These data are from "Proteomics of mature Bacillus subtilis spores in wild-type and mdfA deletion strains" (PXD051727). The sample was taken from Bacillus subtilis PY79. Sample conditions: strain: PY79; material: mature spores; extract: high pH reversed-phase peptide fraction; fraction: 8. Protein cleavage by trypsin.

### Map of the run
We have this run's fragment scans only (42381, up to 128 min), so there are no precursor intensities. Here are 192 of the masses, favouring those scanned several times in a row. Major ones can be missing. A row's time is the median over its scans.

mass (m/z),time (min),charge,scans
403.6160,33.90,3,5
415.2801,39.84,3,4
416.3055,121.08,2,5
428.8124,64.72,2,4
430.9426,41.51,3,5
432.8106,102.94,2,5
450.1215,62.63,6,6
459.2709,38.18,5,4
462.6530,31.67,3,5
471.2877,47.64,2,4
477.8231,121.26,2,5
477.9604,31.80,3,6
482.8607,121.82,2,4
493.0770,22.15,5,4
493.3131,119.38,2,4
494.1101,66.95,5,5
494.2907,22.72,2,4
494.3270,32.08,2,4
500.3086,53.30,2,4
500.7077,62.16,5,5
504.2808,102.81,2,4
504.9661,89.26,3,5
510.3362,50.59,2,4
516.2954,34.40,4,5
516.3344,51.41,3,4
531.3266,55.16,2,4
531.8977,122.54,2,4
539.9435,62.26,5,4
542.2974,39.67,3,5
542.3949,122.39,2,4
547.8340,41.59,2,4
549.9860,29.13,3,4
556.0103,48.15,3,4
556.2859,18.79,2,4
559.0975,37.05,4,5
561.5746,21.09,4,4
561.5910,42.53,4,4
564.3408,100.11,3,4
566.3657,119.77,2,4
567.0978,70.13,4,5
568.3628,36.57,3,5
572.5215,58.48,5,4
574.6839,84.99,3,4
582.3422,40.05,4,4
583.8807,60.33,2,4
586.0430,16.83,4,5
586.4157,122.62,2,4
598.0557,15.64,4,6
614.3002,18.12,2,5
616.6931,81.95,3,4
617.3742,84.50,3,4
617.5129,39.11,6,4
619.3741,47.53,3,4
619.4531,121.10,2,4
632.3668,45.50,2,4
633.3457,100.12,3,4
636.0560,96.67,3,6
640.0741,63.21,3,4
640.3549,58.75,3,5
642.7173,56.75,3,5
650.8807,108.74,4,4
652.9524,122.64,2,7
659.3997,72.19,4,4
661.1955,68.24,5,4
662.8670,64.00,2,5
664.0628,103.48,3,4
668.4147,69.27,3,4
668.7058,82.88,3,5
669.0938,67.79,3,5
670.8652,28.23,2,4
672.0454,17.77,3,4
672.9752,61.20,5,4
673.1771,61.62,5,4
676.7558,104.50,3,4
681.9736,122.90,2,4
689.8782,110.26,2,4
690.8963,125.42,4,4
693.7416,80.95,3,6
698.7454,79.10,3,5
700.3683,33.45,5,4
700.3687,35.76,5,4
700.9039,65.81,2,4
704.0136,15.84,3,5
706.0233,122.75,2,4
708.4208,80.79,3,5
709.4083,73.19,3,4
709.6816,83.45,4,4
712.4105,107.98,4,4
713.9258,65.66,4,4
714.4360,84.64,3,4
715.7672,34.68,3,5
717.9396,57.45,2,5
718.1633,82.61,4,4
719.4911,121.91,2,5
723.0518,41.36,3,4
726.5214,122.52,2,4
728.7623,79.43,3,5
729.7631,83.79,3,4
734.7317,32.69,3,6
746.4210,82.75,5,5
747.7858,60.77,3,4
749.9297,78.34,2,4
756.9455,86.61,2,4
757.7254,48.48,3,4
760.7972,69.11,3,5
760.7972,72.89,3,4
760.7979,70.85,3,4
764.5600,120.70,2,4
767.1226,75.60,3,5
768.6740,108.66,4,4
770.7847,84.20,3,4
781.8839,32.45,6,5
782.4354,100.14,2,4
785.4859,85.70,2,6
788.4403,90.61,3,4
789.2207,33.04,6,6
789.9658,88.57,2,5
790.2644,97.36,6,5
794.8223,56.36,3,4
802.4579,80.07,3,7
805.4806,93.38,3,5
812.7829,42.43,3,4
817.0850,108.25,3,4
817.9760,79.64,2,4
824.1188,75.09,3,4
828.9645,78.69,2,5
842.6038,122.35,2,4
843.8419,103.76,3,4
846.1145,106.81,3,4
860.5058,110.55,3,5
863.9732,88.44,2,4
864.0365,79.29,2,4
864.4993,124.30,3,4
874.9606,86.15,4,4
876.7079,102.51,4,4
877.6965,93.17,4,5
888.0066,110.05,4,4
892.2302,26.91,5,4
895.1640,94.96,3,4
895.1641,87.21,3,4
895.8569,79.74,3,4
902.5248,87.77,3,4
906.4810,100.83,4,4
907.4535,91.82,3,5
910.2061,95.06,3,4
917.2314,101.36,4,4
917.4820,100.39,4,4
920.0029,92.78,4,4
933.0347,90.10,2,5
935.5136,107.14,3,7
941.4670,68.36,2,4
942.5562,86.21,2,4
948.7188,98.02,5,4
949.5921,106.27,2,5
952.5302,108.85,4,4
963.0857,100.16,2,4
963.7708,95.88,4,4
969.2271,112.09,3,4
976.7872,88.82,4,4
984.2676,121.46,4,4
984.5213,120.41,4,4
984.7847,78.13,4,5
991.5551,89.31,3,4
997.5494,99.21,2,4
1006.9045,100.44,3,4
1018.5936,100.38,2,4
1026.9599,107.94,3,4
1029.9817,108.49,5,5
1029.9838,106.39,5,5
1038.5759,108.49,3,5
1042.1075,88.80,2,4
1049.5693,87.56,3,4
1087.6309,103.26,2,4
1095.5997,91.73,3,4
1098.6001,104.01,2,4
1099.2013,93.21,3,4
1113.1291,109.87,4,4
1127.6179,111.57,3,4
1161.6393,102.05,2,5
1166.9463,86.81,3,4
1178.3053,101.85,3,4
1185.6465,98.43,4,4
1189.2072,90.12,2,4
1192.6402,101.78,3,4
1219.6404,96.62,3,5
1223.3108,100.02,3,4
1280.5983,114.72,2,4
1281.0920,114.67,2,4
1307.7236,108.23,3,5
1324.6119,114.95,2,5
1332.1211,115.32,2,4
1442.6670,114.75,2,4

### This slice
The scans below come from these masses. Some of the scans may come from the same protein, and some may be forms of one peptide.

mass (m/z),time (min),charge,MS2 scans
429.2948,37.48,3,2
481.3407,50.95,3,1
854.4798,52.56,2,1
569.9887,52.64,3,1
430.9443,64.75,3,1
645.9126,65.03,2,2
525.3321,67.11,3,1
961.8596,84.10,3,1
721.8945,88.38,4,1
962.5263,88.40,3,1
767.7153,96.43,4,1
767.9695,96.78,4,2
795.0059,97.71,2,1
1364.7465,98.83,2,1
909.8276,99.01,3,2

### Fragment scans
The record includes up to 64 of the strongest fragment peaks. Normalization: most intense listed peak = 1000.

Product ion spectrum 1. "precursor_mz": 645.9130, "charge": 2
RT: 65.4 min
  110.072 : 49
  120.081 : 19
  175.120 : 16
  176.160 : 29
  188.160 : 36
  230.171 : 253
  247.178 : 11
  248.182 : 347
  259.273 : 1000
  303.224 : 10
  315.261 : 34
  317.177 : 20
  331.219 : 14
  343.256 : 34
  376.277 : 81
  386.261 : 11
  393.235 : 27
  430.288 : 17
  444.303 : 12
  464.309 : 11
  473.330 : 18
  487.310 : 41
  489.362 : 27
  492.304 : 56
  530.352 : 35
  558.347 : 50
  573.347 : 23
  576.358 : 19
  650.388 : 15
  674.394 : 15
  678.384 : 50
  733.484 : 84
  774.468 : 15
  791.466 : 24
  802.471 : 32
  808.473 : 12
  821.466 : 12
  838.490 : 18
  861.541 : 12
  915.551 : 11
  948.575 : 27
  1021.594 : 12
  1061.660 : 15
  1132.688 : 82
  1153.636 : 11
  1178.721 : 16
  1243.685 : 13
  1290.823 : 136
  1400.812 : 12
What it could be: {"[TMT6plex]-LSGAPFIK[TMT6plex]": "99%"}
Source protein: ATP-dependent protease ATPase subunit ClpY (clpY, P39778)
Assignments: [(230.171, "whole tag"), (1290.823, "precursor"), (733.484, "y4"), (376.277, "y1"), (558.347, "b4"), (487.310, "b3"), (530.352, "a4"), (343.256, "b1"), (315.261, "a1"), (802.471, "b6"), (948.575, "y7"), (489.362, "y2"), (120.081, "immonium F"), (430.288, "b2"), (861.541, "y6"), (915.551, "b7")]

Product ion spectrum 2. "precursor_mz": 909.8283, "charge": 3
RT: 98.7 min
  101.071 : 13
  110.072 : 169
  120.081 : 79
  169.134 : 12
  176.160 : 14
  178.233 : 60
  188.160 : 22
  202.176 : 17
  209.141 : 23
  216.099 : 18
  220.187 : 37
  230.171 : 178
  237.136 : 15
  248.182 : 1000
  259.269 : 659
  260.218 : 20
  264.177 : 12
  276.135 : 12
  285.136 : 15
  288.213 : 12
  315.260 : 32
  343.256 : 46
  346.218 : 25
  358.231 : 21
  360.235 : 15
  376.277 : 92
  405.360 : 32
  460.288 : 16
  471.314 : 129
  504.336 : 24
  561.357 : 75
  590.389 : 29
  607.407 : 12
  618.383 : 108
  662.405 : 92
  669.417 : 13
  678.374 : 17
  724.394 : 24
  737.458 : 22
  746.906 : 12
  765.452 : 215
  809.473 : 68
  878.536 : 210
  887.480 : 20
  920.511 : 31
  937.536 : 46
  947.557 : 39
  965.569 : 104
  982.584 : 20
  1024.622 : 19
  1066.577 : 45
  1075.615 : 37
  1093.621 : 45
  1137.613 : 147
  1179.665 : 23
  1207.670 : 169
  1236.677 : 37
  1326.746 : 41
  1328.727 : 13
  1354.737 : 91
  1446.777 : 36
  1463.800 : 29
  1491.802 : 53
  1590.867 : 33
What it could be: {"[TMT6plex]-IQFFLSQNFHVAEQFTGQK[TMT6plex]": "99%"}
Source protein: ATP synthase subunit beta (atpD, P37809)
Assignments: [(765.452, "b4"), (878.536, "b5"), (230.171, "whole tag"), (110.072, "immonium H"), (1207.670, "b8"), (1137.613, "y8"), (471.314, "b2"), (618.383, "b3"), (965.569, "b6"), (376.277, "y1"), (662.405, "y4"), (1354.737, "b9"), (120.081, "immonium F"), (561.357, "y3"), (809.473, "y5"), (1491.802, "b10"), (937.536, "y6"), (343.256, "b1"), (1066.577, "y7"), (1093.621, "b7"), (1326.746, "a9"), (947.557, "b6-H2O"), (1075.615, "b7-H2O"), (1236.677, "y9"), (1590.867, "b11"), (315.260, "a1"), (920.511, "y6-NH3"), (590.389, "a3"), (1463.800, "a10"), (504.336, "y2"), (209.141, "int. HV-CO"), (737.458, "a4"), (216.099, "int. SQ"), (678.374, "y10-H2O(2+)"), (285.136, "int. FH"), (237.136, "int. HV"), (101.071, "immonium Q"), (276.135, "int. QF")]

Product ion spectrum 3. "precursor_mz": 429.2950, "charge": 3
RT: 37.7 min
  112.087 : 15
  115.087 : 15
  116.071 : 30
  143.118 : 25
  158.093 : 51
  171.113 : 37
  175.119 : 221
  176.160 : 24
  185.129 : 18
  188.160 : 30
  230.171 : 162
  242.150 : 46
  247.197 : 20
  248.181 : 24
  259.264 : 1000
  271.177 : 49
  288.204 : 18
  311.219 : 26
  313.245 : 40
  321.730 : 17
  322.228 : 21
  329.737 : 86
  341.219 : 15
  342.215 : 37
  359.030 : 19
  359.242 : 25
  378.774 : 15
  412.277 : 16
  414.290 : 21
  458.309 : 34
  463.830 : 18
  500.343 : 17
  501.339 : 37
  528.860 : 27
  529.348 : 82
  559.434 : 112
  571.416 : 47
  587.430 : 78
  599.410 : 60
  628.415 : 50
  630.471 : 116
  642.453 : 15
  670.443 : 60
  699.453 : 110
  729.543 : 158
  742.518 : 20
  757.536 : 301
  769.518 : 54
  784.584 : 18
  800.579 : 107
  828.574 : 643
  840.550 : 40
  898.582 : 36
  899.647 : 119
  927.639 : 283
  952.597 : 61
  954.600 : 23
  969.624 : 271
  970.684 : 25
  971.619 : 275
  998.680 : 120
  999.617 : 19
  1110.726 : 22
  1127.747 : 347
What it could be: {"[TMT6plex]-K[TMT6plex]AVAVALR": "99%"}
Source protein: ATP-dependent protease ATPase subunit ClpY (clpY, P39778)
Assignments: [(828.574, "b4"), (757.536, "b3"), (927.639, "b5"), (175.119, "y1"), (230.171, "whole tag"), (729.543, "a3"), (998.680, "b6"), (899.647, "a5"), (630.471, "a2"), (559.434, "a1"), (699.453, "y7"), (800.579, "a4"), (329.737, "b2(2+)"), (529.348, "y5"), (587.430, "b1"), (158.093, "y1-NH3"), (628.415, "y6"), (271.177, "y2-NH3"), (242.150, "int. AVA"), (342.215, "y3-NH3"), (171.113, "int. AV"), (458.309, "y4"), (970.684, "a6"), (359.242, "y3"), (143.118, "int. AV-CO"), (288.204, "y2"), (185.129, "int. AL"), (112.087, "immonium R-NH3"), (341.219, "int. AVAV")]

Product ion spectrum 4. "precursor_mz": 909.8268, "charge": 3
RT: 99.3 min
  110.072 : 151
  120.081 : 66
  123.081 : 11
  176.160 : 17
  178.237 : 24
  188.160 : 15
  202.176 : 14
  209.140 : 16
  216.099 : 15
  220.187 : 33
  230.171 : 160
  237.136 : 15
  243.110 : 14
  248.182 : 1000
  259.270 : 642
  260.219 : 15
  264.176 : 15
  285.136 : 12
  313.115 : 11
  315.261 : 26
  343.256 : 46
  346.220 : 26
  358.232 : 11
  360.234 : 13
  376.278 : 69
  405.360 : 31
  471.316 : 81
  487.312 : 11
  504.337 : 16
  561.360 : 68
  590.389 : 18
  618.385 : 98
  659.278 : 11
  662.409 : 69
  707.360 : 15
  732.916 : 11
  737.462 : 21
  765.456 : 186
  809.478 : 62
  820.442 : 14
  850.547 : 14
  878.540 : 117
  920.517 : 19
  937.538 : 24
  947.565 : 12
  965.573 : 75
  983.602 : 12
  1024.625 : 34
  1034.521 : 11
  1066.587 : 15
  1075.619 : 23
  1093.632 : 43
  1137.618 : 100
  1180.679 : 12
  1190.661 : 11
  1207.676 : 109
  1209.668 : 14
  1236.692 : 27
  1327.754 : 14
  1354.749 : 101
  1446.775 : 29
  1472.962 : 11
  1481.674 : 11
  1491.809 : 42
The same precursor as scan 2. Shared peaks include that scan's y2, y3, y4, y5, y6, y7, y8 and y9.
What it could be: {"[TMT6plex]-IQFFLSQNFHVAEQFTGQK[TMT6plex]": "99%"}
Source protein: ATP synthase subunit beta (atpD, P37809)
Assignments: [(765.456, "b4"), (230.171, "whole tag"), (110.072, "immonium H"), (878.540, "b5"), (1207.676, "b8"), (1354.749, "b9"), (1137.618, "y8"), (618.385, "b3"), (471.316, "b2"), (965.573, "b6"), (662.409, "y4"), (376.278, "y1"), (561.360, "y3"), (120.081, "immonium F"), (809.478, "y5"), (343.256, "b1"), (1093.632, "b7"), (1491.809, "b10"), (1236.692, "y9"), (315.261, "a1"), (937.538, "y6"), (1075.619, "b7-H2O"), (737.462, "a4"), (920.517, "y6-NH3"), (590.389, "a3"), (209.140, "int. HV-CO"), (504.337, "y2"), (237.136, "int. HV"), (1066.587, "y7"), (216.099, "int. SQ"), (243.110, "int. QN"), (850.547, "a5"), (947.565, "b6-H2O"), (285.136, "int. FH"), (487.312, "y2-NH3")]

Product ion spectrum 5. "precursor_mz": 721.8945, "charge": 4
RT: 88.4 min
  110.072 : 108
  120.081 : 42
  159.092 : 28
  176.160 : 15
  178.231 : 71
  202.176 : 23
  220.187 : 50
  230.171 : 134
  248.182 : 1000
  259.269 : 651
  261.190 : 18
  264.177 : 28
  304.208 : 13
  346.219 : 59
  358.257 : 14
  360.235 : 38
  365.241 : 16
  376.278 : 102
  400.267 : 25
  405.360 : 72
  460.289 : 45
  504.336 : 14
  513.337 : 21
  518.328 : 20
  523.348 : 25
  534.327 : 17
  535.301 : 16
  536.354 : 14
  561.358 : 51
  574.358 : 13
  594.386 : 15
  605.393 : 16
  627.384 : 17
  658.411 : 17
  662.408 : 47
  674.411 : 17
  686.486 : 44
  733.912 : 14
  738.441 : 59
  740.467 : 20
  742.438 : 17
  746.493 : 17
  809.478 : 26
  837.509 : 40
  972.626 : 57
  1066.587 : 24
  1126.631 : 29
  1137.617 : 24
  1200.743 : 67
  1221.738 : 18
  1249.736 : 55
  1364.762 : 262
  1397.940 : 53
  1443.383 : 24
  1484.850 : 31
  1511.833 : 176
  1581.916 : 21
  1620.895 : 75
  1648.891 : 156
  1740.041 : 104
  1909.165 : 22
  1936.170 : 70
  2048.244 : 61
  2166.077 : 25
Compared with scan 2, the neutral mass is about 157.09 Da heavier. The peaks in common include scan 2's y1, y2, y3, y4, y5, y7 and y8. Shifted by that mass: scan 2's b8 to 1364.762 (b9 here), b9 to 1511.833 (b10 here), b10 to 1648.891 (b11 here).
What it could be: {"[TMT6plex]-RIQFFLSQN[Deamidated]FHVAEQFTGQK[TMT6plex]": "95%"}
Source protein: ATP synthase subunit beta (atpD, P37809)
Assignments: [(1364.762, "b9"), (1511.833, "b10"), (1648.891, "b11"), (230.171, "whole tag"), (110.072, "immonium H"), (376.278, "y1"), (1620.895, "a11"), (1249.736, "b8"), (561.358, "y3"), (662.408, "y4"), (120.081, "immonium F"), (809.478, "y5"), (1137.617, "y8"), (1066.587, "y7"), (1221.738, "a8"), (504.336, "y2")]

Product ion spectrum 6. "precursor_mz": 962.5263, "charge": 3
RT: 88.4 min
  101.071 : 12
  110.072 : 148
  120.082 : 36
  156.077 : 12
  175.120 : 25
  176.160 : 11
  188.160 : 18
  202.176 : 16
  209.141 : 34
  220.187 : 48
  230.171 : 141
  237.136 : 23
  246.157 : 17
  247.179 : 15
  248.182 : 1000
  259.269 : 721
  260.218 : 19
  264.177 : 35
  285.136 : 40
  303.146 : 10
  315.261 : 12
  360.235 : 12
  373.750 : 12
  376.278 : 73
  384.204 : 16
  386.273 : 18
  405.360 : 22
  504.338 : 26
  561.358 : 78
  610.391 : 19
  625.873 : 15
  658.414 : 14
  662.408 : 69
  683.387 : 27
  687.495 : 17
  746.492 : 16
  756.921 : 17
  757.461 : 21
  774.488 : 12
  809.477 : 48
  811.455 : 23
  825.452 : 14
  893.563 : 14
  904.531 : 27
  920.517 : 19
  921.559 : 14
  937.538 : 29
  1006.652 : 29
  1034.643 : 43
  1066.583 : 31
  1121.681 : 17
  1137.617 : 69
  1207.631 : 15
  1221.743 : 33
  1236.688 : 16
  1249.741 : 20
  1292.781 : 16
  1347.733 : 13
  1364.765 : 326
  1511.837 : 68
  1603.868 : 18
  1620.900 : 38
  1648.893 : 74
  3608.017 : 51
What it could be: {"[TMT6plex]-RIQFFLSQN[Deamidated]FHVAEQFTGQK[TMT6plex] as its M+1 isotope": "85%", "other": "15%"}
Source protein: ATP synthase subunit beta (atpD, P37809)
Assignments: [(1364.765, "b9"), (110.072, "immonium H"), (230.171, "whole tag"), (561.358, "y3"), (1648.893, "b11"), (376.278, "y1"), (662.408, "y4"), (1137.617, "y8"), (1511.837, "b10"), (809.477, "y5"), (1034.643, "b6"), (1620.900, "a11"), (120.082, "immonium F"), (1221.743, "a8"), (1066.583, "y7"), (1006.652, "a6"), (937.538, "y6"), (904.531, "b5-NH3"), (504.338, "y2"), (757.461, "b4-NH3"), (1249.741, "b8"), (920.517, "y6-NH3"), (610.391, "b3-NH3"), (386.273, "b1"), (1121.681, "b7"), (384.204, "int. FHV"), (1236.688, "y9"), (746.492, "a4"), (893.563, "a5"), (921.559, "b5"), (1347.733, "b9-NH3"), (101.071, "immonium Q"), (774.488, "b4")]

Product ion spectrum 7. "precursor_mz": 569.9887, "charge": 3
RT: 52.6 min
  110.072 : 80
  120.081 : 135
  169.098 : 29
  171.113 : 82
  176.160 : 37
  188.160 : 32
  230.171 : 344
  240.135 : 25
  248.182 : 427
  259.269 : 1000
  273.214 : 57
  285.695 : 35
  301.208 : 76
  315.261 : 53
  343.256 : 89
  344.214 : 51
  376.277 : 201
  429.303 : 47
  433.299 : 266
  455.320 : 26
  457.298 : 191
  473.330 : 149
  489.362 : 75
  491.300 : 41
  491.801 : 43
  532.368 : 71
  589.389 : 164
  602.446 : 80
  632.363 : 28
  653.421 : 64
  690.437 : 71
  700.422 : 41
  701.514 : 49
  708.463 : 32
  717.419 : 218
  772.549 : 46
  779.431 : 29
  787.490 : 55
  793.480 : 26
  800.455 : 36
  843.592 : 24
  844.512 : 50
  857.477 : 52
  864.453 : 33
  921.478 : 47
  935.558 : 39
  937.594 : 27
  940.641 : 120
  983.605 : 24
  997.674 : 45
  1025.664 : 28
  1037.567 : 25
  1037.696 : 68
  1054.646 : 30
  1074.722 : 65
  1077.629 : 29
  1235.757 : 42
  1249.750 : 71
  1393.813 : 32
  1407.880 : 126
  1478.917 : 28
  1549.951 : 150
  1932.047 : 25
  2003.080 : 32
What it could be: {"[TMT6plex]-NILM[Oxidation]M[Oxidation]GPTGVGK[TMT6plex]": "99%"}
Source protein: ATP-dependent protease ATPase subunit ClpY (clpY, P39778)
Assignments: [(230.171, "whole tag"), (433.299, "y2"), (717.419, "b4"), (376.277, "y1"), (457.298, "b2"), (589.389, "y4"), (532.368, "y3"), (690.437, "y5"), (653.421, "b4-CH4SO"), (787.490, "y6"), (857.477, "b6-CH4SO"), (344.214, "b1"), (844.512, "y7"), (429.303, "a2"), (921.478, "b6"), (800.455, "b5-CH4SO"), (864.453, "b5")]
Likely interfering peptide: [TMT6plex]-APAYFVK[TMT6plex]PK[TMT6plex] [z=3] - y2 473.330, b4 632.363, b5 779.431, b7 1235.757, y8 1407.880

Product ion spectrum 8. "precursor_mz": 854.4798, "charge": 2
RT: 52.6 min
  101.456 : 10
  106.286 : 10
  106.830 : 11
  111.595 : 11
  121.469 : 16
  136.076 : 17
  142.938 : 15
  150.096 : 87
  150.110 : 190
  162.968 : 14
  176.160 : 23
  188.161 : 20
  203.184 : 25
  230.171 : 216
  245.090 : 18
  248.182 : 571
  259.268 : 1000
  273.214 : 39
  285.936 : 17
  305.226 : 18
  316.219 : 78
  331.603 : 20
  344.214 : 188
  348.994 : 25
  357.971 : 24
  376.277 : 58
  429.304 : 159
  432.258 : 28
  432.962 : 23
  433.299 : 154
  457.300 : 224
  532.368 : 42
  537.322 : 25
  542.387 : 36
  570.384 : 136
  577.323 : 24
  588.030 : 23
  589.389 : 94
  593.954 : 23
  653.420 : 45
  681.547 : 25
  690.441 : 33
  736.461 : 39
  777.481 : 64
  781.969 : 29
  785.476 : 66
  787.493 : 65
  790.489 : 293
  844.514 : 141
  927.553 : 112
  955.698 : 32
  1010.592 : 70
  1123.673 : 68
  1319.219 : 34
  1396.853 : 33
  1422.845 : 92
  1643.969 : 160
Same neutral mass as scan 7, in a different charge state and at about the same time. Shared peaks include that scan's b2, y1, y2, y3, y4, y5, y6 and y7.
What it could be: {"[TMT6plex]-NILM[Oxidation]M[Oxidation]GPTGVGK[TMT6plex]": "99%"}
Source protein: ATP-dependent protease ATPase subunit ClpY (clpY, P39778)
Assignments: [(457.300, "b2"), (230.171, "whole tag"), (344.214, "b1"), (429.304, "a2"), (433.299, "y2"), (844.514, "y7"), (570.384, "b3"), (927.553, "y8-CH4SO"), (589.389, "y4"), (316.219, "a1"), (787.493, "y6"), (376.277, "y1"), (653.420, "b4-CH4SO"), (532.368, "y3"), (542.387, "a3"), (690.441, "y5")]

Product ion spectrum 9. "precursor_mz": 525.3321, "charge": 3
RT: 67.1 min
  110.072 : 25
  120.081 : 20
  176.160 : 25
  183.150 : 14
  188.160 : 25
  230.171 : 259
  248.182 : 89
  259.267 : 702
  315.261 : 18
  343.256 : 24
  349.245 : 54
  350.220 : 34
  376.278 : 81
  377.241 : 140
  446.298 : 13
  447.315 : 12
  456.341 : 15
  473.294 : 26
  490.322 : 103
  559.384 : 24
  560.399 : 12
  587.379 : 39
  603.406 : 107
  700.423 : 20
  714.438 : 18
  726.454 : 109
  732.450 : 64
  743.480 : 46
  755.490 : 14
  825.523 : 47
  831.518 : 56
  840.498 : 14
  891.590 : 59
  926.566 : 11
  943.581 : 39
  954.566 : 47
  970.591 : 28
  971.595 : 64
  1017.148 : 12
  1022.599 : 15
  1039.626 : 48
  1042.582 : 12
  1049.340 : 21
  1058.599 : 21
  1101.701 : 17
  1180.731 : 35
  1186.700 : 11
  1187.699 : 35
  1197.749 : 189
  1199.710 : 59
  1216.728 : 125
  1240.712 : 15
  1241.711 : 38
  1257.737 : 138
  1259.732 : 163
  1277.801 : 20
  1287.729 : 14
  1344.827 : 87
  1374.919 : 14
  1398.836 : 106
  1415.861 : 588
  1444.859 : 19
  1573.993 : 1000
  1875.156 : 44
What it could be: {"[TMT6plex]-FPIRVELNK[TMT6plex]": "99%"}
Source protein: ATP-dependent protease ATPase subunit ClpY (clpY, P39778)
Assignments: [(1573.993, "precursor"), (230.171, "whole tag"), (1197.749, "y8"), (377.241, "b1"), (726.454, "b4-NH3"), (603.406, "y3"), (490.322, "y2"), (376.278, "y1"), (732.450, "y4"), (971.595, "b6"), (831.518, "y5"), (349.245, "a1"), (954.566, "b6-NH3"), (825.523, "b5-NH3"), (743.480, "b4"), (587.379, "b3"), (1180.731, "y8-NH3"), (970.591, "y6-NH3"), (473.294, "y2-NH3"), (559.384, "a3"), (120.081, "immonium F"), (714.438, "y4-H2O"), (446.298, "a2")]

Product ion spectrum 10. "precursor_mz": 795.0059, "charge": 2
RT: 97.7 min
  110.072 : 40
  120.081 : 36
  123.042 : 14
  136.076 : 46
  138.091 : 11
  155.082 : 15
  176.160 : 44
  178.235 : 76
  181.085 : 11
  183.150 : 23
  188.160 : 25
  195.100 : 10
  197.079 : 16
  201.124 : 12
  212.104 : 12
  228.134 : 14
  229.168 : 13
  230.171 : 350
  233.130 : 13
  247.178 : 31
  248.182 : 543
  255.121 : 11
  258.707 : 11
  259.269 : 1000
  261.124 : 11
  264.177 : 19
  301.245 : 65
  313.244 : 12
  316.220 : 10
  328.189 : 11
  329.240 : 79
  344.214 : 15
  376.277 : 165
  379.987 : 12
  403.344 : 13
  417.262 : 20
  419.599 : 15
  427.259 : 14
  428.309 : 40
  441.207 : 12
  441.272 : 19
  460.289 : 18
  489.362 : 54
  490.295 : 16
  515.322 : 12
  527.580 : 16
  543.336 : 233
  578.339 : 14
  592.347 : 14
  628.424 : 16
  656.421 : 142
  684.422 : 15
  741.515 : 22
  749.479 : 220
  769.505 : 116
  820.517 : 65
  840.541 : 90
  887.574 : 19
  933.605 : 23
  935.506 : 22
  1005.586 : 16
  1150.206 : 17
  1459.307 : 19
What it could be: {"[TMT6plex]-VVDLLAPYIK[TMT6plex]": "99%"}
Source protein: ATP synthase subunit beta (atpD, P37809)
Assignments: [(230.171, "whole tag"), (543.336, "b3"), (749.479, "y4"), (376.277, "y1"), (656.421, "b4"), (769.505, "b5"), (840.541, "b6"), (329.240, "b1"), (301.245, "a1"), (820.517, "y5"), (489.362, "y2"), (136.076, "immonium Y"), (428.309, "b2"), (933.605, "y6"), (741.515, "a5"), (441.272, "int. VDLL"), (628.424, "a4"), (328.189, "int. VDL")]

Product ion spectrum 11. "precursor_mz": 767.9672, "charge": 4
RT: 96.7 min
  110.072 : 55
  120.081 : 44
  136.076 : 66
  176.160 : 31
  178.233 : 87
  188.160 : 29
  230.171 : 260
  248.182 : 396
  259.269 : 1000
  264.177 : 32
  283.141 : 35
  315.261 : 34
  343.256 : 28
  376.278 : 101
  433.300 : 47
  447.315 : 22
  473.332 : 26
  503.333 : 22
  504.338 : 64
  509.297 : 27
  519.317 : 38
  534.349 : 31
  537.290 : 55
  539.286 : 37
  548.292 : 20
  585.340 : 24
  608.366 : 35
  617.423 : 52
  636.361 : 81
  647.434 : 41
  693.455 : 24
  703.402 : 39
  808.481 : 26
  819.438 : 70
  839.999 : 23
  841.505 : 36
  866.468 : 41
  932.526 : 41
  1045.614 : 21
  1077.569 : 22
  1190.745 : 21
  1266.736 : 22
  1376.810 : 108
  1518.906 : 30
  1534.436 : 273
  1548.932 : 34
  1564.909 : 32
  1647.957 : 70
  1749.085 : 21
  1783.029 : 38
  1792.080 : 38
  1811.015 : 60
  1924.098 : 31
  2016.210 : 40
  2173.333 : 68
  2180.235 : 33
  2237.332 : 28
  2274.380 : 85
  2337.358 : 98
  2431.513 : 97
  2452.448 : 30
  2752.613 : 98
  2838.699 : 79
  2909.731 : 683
What it could be: {"[TMT6plex]-GSYVPVK[TMT6plex]ETVQGFK[TMT6plex]EILAGK[TMT6plex] as its M+2 isotope": "90%"}
Source protein: ATP synthase subunit beta (atpD, P37809)
Assignments: [(230.171, "whole tag"), (376.278, "y1"), (2337.358, "b15"), (2431.513, "y16"), (636.361, "b4"), (136.076, "immonium Y"), (504.338, "y3"), (537.290, "b3"), (617.423, "y4"), (433.300, "y2"), (120.081, "immonium F"), (608.366, "a4"), (1518.906, "b10"), (509.297, "a3"), (1749.085, "y12")]

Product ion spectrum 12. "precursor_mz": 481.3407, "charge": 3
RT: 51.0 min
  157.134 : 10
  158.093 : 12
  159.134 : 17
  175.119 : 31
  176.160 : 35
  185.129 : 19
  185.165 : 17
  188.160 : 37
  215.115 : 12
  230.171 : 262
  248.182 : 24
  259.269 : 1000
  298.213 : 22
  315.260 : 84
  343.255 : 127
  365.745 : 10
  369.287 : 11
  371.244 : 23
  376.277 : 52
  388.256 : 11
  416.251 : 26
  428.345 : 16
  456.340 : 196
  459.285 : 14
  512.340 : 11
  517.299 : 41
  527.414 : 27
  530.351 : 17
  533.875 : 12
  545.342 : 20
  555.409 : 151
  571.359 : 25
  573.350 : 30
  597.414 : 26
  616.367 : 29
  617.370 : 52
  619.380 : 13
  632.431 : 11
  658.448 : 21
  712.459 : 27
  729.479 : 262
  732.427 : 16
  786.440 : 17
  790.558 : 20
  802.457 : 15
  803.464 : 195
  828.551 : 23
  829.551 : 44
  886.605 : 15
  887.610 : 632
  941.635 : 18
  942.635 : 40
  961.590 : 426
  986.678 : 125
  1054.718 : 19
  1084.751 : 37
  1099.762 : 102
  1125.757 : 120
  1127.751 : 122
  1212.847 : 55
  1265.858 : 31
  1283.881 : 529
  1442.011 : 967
What it could be: {"[TMT6plex]-LLVPGK[TMT6plex]K[TMT6plex]": "99%"}
Source protein: ATP-dependent protease ATPase subunit ClpY (clpY, P39778)
Assignments: [(1442.011, "precursor"), (887.610, "y4"), (230.171, "whole tag"), (456.340, "b2"), (555.409, "b3"), (343.255, "b1"), (986.678, "y5"), (1099.762, "y6"), (315.260, "a1"), (376.277, "y1"), (527.414, "a3"), (790.558, "y3"), (428.345, "a2"), (533.875, "b6(2+)"), (512.340, "int. PGK[TMT6plex]")]

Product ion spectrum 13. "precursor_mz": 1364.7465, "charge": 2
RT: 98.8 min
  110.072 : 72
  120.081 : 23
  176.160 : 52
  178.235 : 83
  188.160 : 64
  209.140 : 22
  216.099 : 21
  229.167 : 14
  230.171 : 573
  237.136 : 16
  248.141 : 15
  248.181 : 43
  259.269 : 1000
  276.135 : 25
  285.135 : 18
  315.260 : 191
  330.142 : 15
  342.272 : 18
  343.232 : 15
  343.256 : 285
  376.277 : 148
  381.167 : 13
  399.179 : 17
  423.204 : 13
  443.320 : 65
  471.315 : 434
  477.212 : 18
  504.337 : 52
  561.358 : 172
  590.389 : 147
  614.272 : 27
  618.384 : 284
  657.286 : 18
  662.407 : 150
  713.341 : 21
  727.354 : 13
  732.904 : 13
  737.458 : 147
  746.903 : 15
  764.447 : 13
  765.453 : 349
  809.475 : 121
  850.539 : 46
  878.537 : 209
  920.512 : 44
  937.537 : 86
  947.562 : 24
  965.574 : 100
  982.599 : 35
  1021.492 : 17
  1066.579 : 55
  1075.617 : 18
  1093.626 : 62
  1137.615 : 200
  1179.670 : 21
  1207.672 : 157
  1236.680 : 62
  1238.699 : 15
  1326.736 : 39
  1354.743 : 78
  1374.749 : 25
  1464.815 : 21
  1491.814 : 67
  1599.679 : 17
What it could be: {"[TMT6plex]-IQFFLSQNFHVAEQFTGQK[TMT6plex] as its M+1 isotope": "99%"}
Source protein: ATP synthase subunit beta (atpD, P37809)
Assignments: [(230.171, "whole tag"), (471.315, "b2"), (765.453, "b4"), (343.256, "b1"), (618.384, "b3"), (878.537, "b5"), (1137.615, "y8"), (315.260, "a1"), (561.358, "y3"), (1207.672, "b8"), (662.407, "y4"), (376.277, "y1"), (737.458, "a4"), (590.389, "a3"), (809.475, "y5"), (965.574, "b6"), (937.537, "y6"), (1354.743, "b9"), (110.072, "immonium H"), (1491.814, "b10"), (443.320, "a2"), (1093.626, "b7"), (1236.680, "y9"), (1066.579, "y7"), (504.337, "y2"), (850.539, "a5"), (920.512, "y6-NH3"), (276.135, "int. QF"), (947.562, "b6-H2O"), (120.081, "immonium F"), (209.140, "int. HV-CO"), (216.099, "int. SQ"), (1179.670, "a8"), (477.212, "int. SQNF"), (1075.617, "b7-H2O"), (285.135, "int. FH"), (399.179, "int. NFH"), (237.136, "int. HV"), (330.142, "int. SQN"), (248.141, "int. QF-CO"), (423.204, "int. QFF")]

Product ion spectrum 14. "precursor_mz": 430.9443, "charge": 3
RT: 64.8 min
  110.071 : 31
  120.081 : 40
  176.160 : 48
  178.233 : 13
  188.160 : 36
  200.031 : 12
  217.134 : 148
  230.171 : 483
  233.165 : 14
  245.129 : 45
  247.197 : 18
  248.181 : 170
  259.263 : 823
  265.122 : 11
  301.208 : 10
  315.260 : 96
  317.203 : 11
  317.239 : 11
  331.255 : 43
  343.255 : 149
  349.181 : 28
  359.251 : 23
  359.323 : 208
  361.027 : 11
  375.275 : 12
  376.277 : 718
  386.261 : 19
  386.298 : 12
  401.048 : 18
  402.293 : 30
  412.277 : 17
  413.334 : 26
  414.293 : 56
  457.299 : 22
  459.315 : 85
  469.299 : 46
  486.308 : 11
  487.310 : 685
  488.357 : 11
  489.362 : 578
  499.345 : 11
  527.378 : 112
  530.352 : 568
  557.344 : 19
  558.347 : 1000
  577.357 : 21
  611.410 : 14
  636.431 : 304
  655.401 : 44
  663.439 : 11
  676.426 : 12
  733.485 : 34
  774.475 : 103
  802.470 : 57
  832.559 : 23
Same neutral mass as scan 1, in a different charge state. The peaks in common include scan 1's b1, b3, b4, b6, y1, y2 and y4.
What it could be: {"[TMT6plex]-LSGAPFIK[TMT6plex]": "99%"}
Source protein: ATP-dependent protease ATPase subunit ClpY (clpY, P39778)
Assignments: [(558.347, "b4"), (376.277, "y1"), (487.310, "b3"), (489.362, "y2"), (530.352, "a4"), (230.171, "whole tag"), (636.431, "y3"), (343.255, "b1"), (217.134, "int. PF-CO"), (774.475, "a6"), (315.260, "a1"), (459.315, "a3"), (802.470, "b6"), (469.299, "b3-H2O"), (245.129, "int. PF"), (655.401, "b5"), (120.081, "immonium F"), (733.485, "y4"), (402.293, "a2"), (359.251, "y1-NH3"), (412.277, "b2-H2O")]

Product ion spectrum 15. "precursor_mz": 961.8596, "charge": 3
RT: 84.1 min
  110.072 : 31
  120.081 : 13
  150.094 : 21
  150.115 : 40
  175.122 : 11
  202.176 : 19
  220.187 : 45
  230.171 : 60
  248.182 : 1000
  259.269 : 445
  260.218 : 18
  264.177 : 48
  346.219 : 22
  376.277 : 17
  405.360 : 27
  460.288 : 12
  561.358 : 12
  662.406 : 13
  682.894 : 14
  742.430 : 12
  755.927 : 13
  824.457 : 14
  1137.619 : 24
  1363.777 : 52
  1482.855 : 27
Against scan 5, the neutral mass is about 0.99 Da lighter. The peaks in common include scan 5's y1, y3, y4 and y8. Shifted by that mass: that scan's b9 to 1363.777.
What it could be: {"[TMT6plex]-RIQFFLSQNFHVAEQFTGQK[TMT6plex]": "90%"}
Source protein: ATP synthase subunit beta (atpD, P37809)
Assignments: [(230.171, "whole tag"), (1363.777, "b9"), (110.072, "immonium H"), (1137.619, "y8"), (376.277, "y1"), (824.457, "b11(2+)"), (662.406, "y4"), (120.081, "immonium F"), (755.927, "b10(2+)"), (561.358, "y3")]

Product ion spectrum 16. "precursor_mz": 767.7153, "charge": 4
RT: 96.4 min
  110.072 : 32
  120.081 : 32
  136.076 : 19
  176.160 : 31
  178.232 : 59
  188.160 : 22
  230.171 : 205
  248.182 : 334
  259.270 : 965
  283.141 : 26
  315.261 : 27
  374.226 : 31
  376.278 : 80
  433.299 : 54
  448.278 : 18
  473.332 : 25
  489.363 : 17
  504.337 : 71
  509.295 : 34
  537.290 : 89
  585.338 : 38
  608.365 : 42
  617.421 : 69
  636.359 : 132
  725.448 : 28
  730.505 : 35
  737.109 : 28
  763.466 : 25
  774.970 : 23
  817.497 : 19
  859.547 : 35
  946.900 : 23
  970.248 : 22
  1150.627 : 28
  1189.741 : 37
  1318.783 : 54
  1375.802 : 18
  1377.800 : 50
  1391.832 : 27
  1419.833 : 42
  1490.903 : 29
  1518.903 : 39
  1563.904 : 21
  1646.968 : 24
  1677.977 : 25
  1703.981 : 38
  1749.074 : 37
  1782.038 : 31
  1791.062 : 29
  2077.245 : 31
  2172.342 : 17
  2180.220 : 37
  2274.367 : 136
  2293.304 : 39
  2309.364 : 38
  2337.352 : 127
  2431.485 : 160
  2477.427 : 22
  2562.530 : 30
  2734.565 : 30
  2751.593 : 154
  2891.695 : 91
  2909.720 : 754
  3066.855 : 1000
What it could be: {"[TMT6plex]-GSYVPVK[TMT6plex]ETVQGFK[TMT6plex]EILAGK[TMT6plex] as its M+1 isotope": "99%"}
Source protein: ATP synthase subunit beta (atpD, P37809)
Assignments: [(3066.855, "precursor"), (230.171, "whole tag"), (2431.485, "y16"), (636.359, "b4"), (2337.352, "b15"), (537.290, "b3"), (376.278, "y1"), (504.337, "y3"), (617.421, "y4"), (433.299, "y2"), (1318.783, "b8"), (1419.833, "b9"), (608.365, "a4"), (1518.903, "b10"), (1703.981, "b12"), (2309.364, "a15"), (1189.741, "b7"), (1749.074, "y12"), (730.505, "y5"), (859.547, "y6"), (509.295, "a3"), (120.081, "immonium F"), (374.226, "b2"), (1490.903, "a10"), (1391.832, "a9"), (1646.968, "b11"), (136.076, "immonium Y")]

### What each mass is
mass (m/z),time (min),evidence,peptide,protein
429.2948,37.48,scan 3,[TMT6plex]-K[TMT6plex]AVAVALR,clpY
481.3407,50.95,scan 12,[TMT6plex]-LLVPGK[TMT6plex]K[TMT6plex],clpY
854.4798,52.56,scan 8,[TMT6plex]-NILM[Oxidation]M[Oxidation]GPTGVGK[TMT6plex],clpY
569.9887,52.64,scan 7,[TMT6plex]-NILM[Oxidation]M[Oxidation]GPTGVGK[TMT6plex],clpY
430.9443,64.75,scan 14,[TMT6plex]-LSGAPFIK[TMT6plex],clpY
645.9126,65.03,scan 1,[TMT6plex]-LSGAPFIK[TMT6plex],clpY
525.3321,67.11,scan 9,[TMT6plex]-FPIRVELNK[TMT6plex],clpY
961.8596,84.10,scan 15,[TMT6plex]-RIQFFLSQNFHVAEQFTGQK[TMT6plex],atpD
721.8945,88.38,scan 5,[TMT6plex]-RIQFFLSQN[Deamidated]FHVAEQFTGQK[TMT6plex],atpD
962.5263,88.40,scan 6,[TMT6plex]-RIQFFLSQN[Deamidated]FHVAEQFTGQK[TMT6plex] as its M+1 isotope,atpD
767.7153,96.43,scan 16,[TMT6plex]-GSYVPVK[TMT6plex]ETVQGFK[TMT6plex]EILAGK[TMT6plex] as its M+1 isotope,atpD
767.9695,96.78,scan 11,[TMT6plex]-GSYVPVK[TMT6plex]ETVQGFK[TMT6plex]EILAGK[TMT6plex] as its M+2 isotope,atpD
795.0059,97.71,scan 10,[TMT6plex]-VVDLLAPYIK[TMT6plex],atpD
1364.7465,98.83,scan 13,[TMT6plex]-IQFFLSQNFHVAEQFTGQK[TMT6plex] as its M+1 isotope,atpD
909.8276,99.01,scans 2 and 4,[TMT6plex]-IQFFLSQNFHVAEQFTGQK[TMT6plex],atpD

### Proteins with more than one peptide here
- Scans 1, 3, 7, 8, 9, 12 and 14: 5 peptides of ATP-dependent protease ATPase subunit ClpY (clpY, P39778). These scans cover residues 27-34, 54-65, 75-82, 136-142 and 350-358 of its 467 residues.
- Scans 2, 4, 5, 6, 10, 11, 13, 15 and 16: 4 peptides of ATP synthase subunit beta (atpD, P37809). These scans cover residues 141-150 and 405-444 of its 473 residues.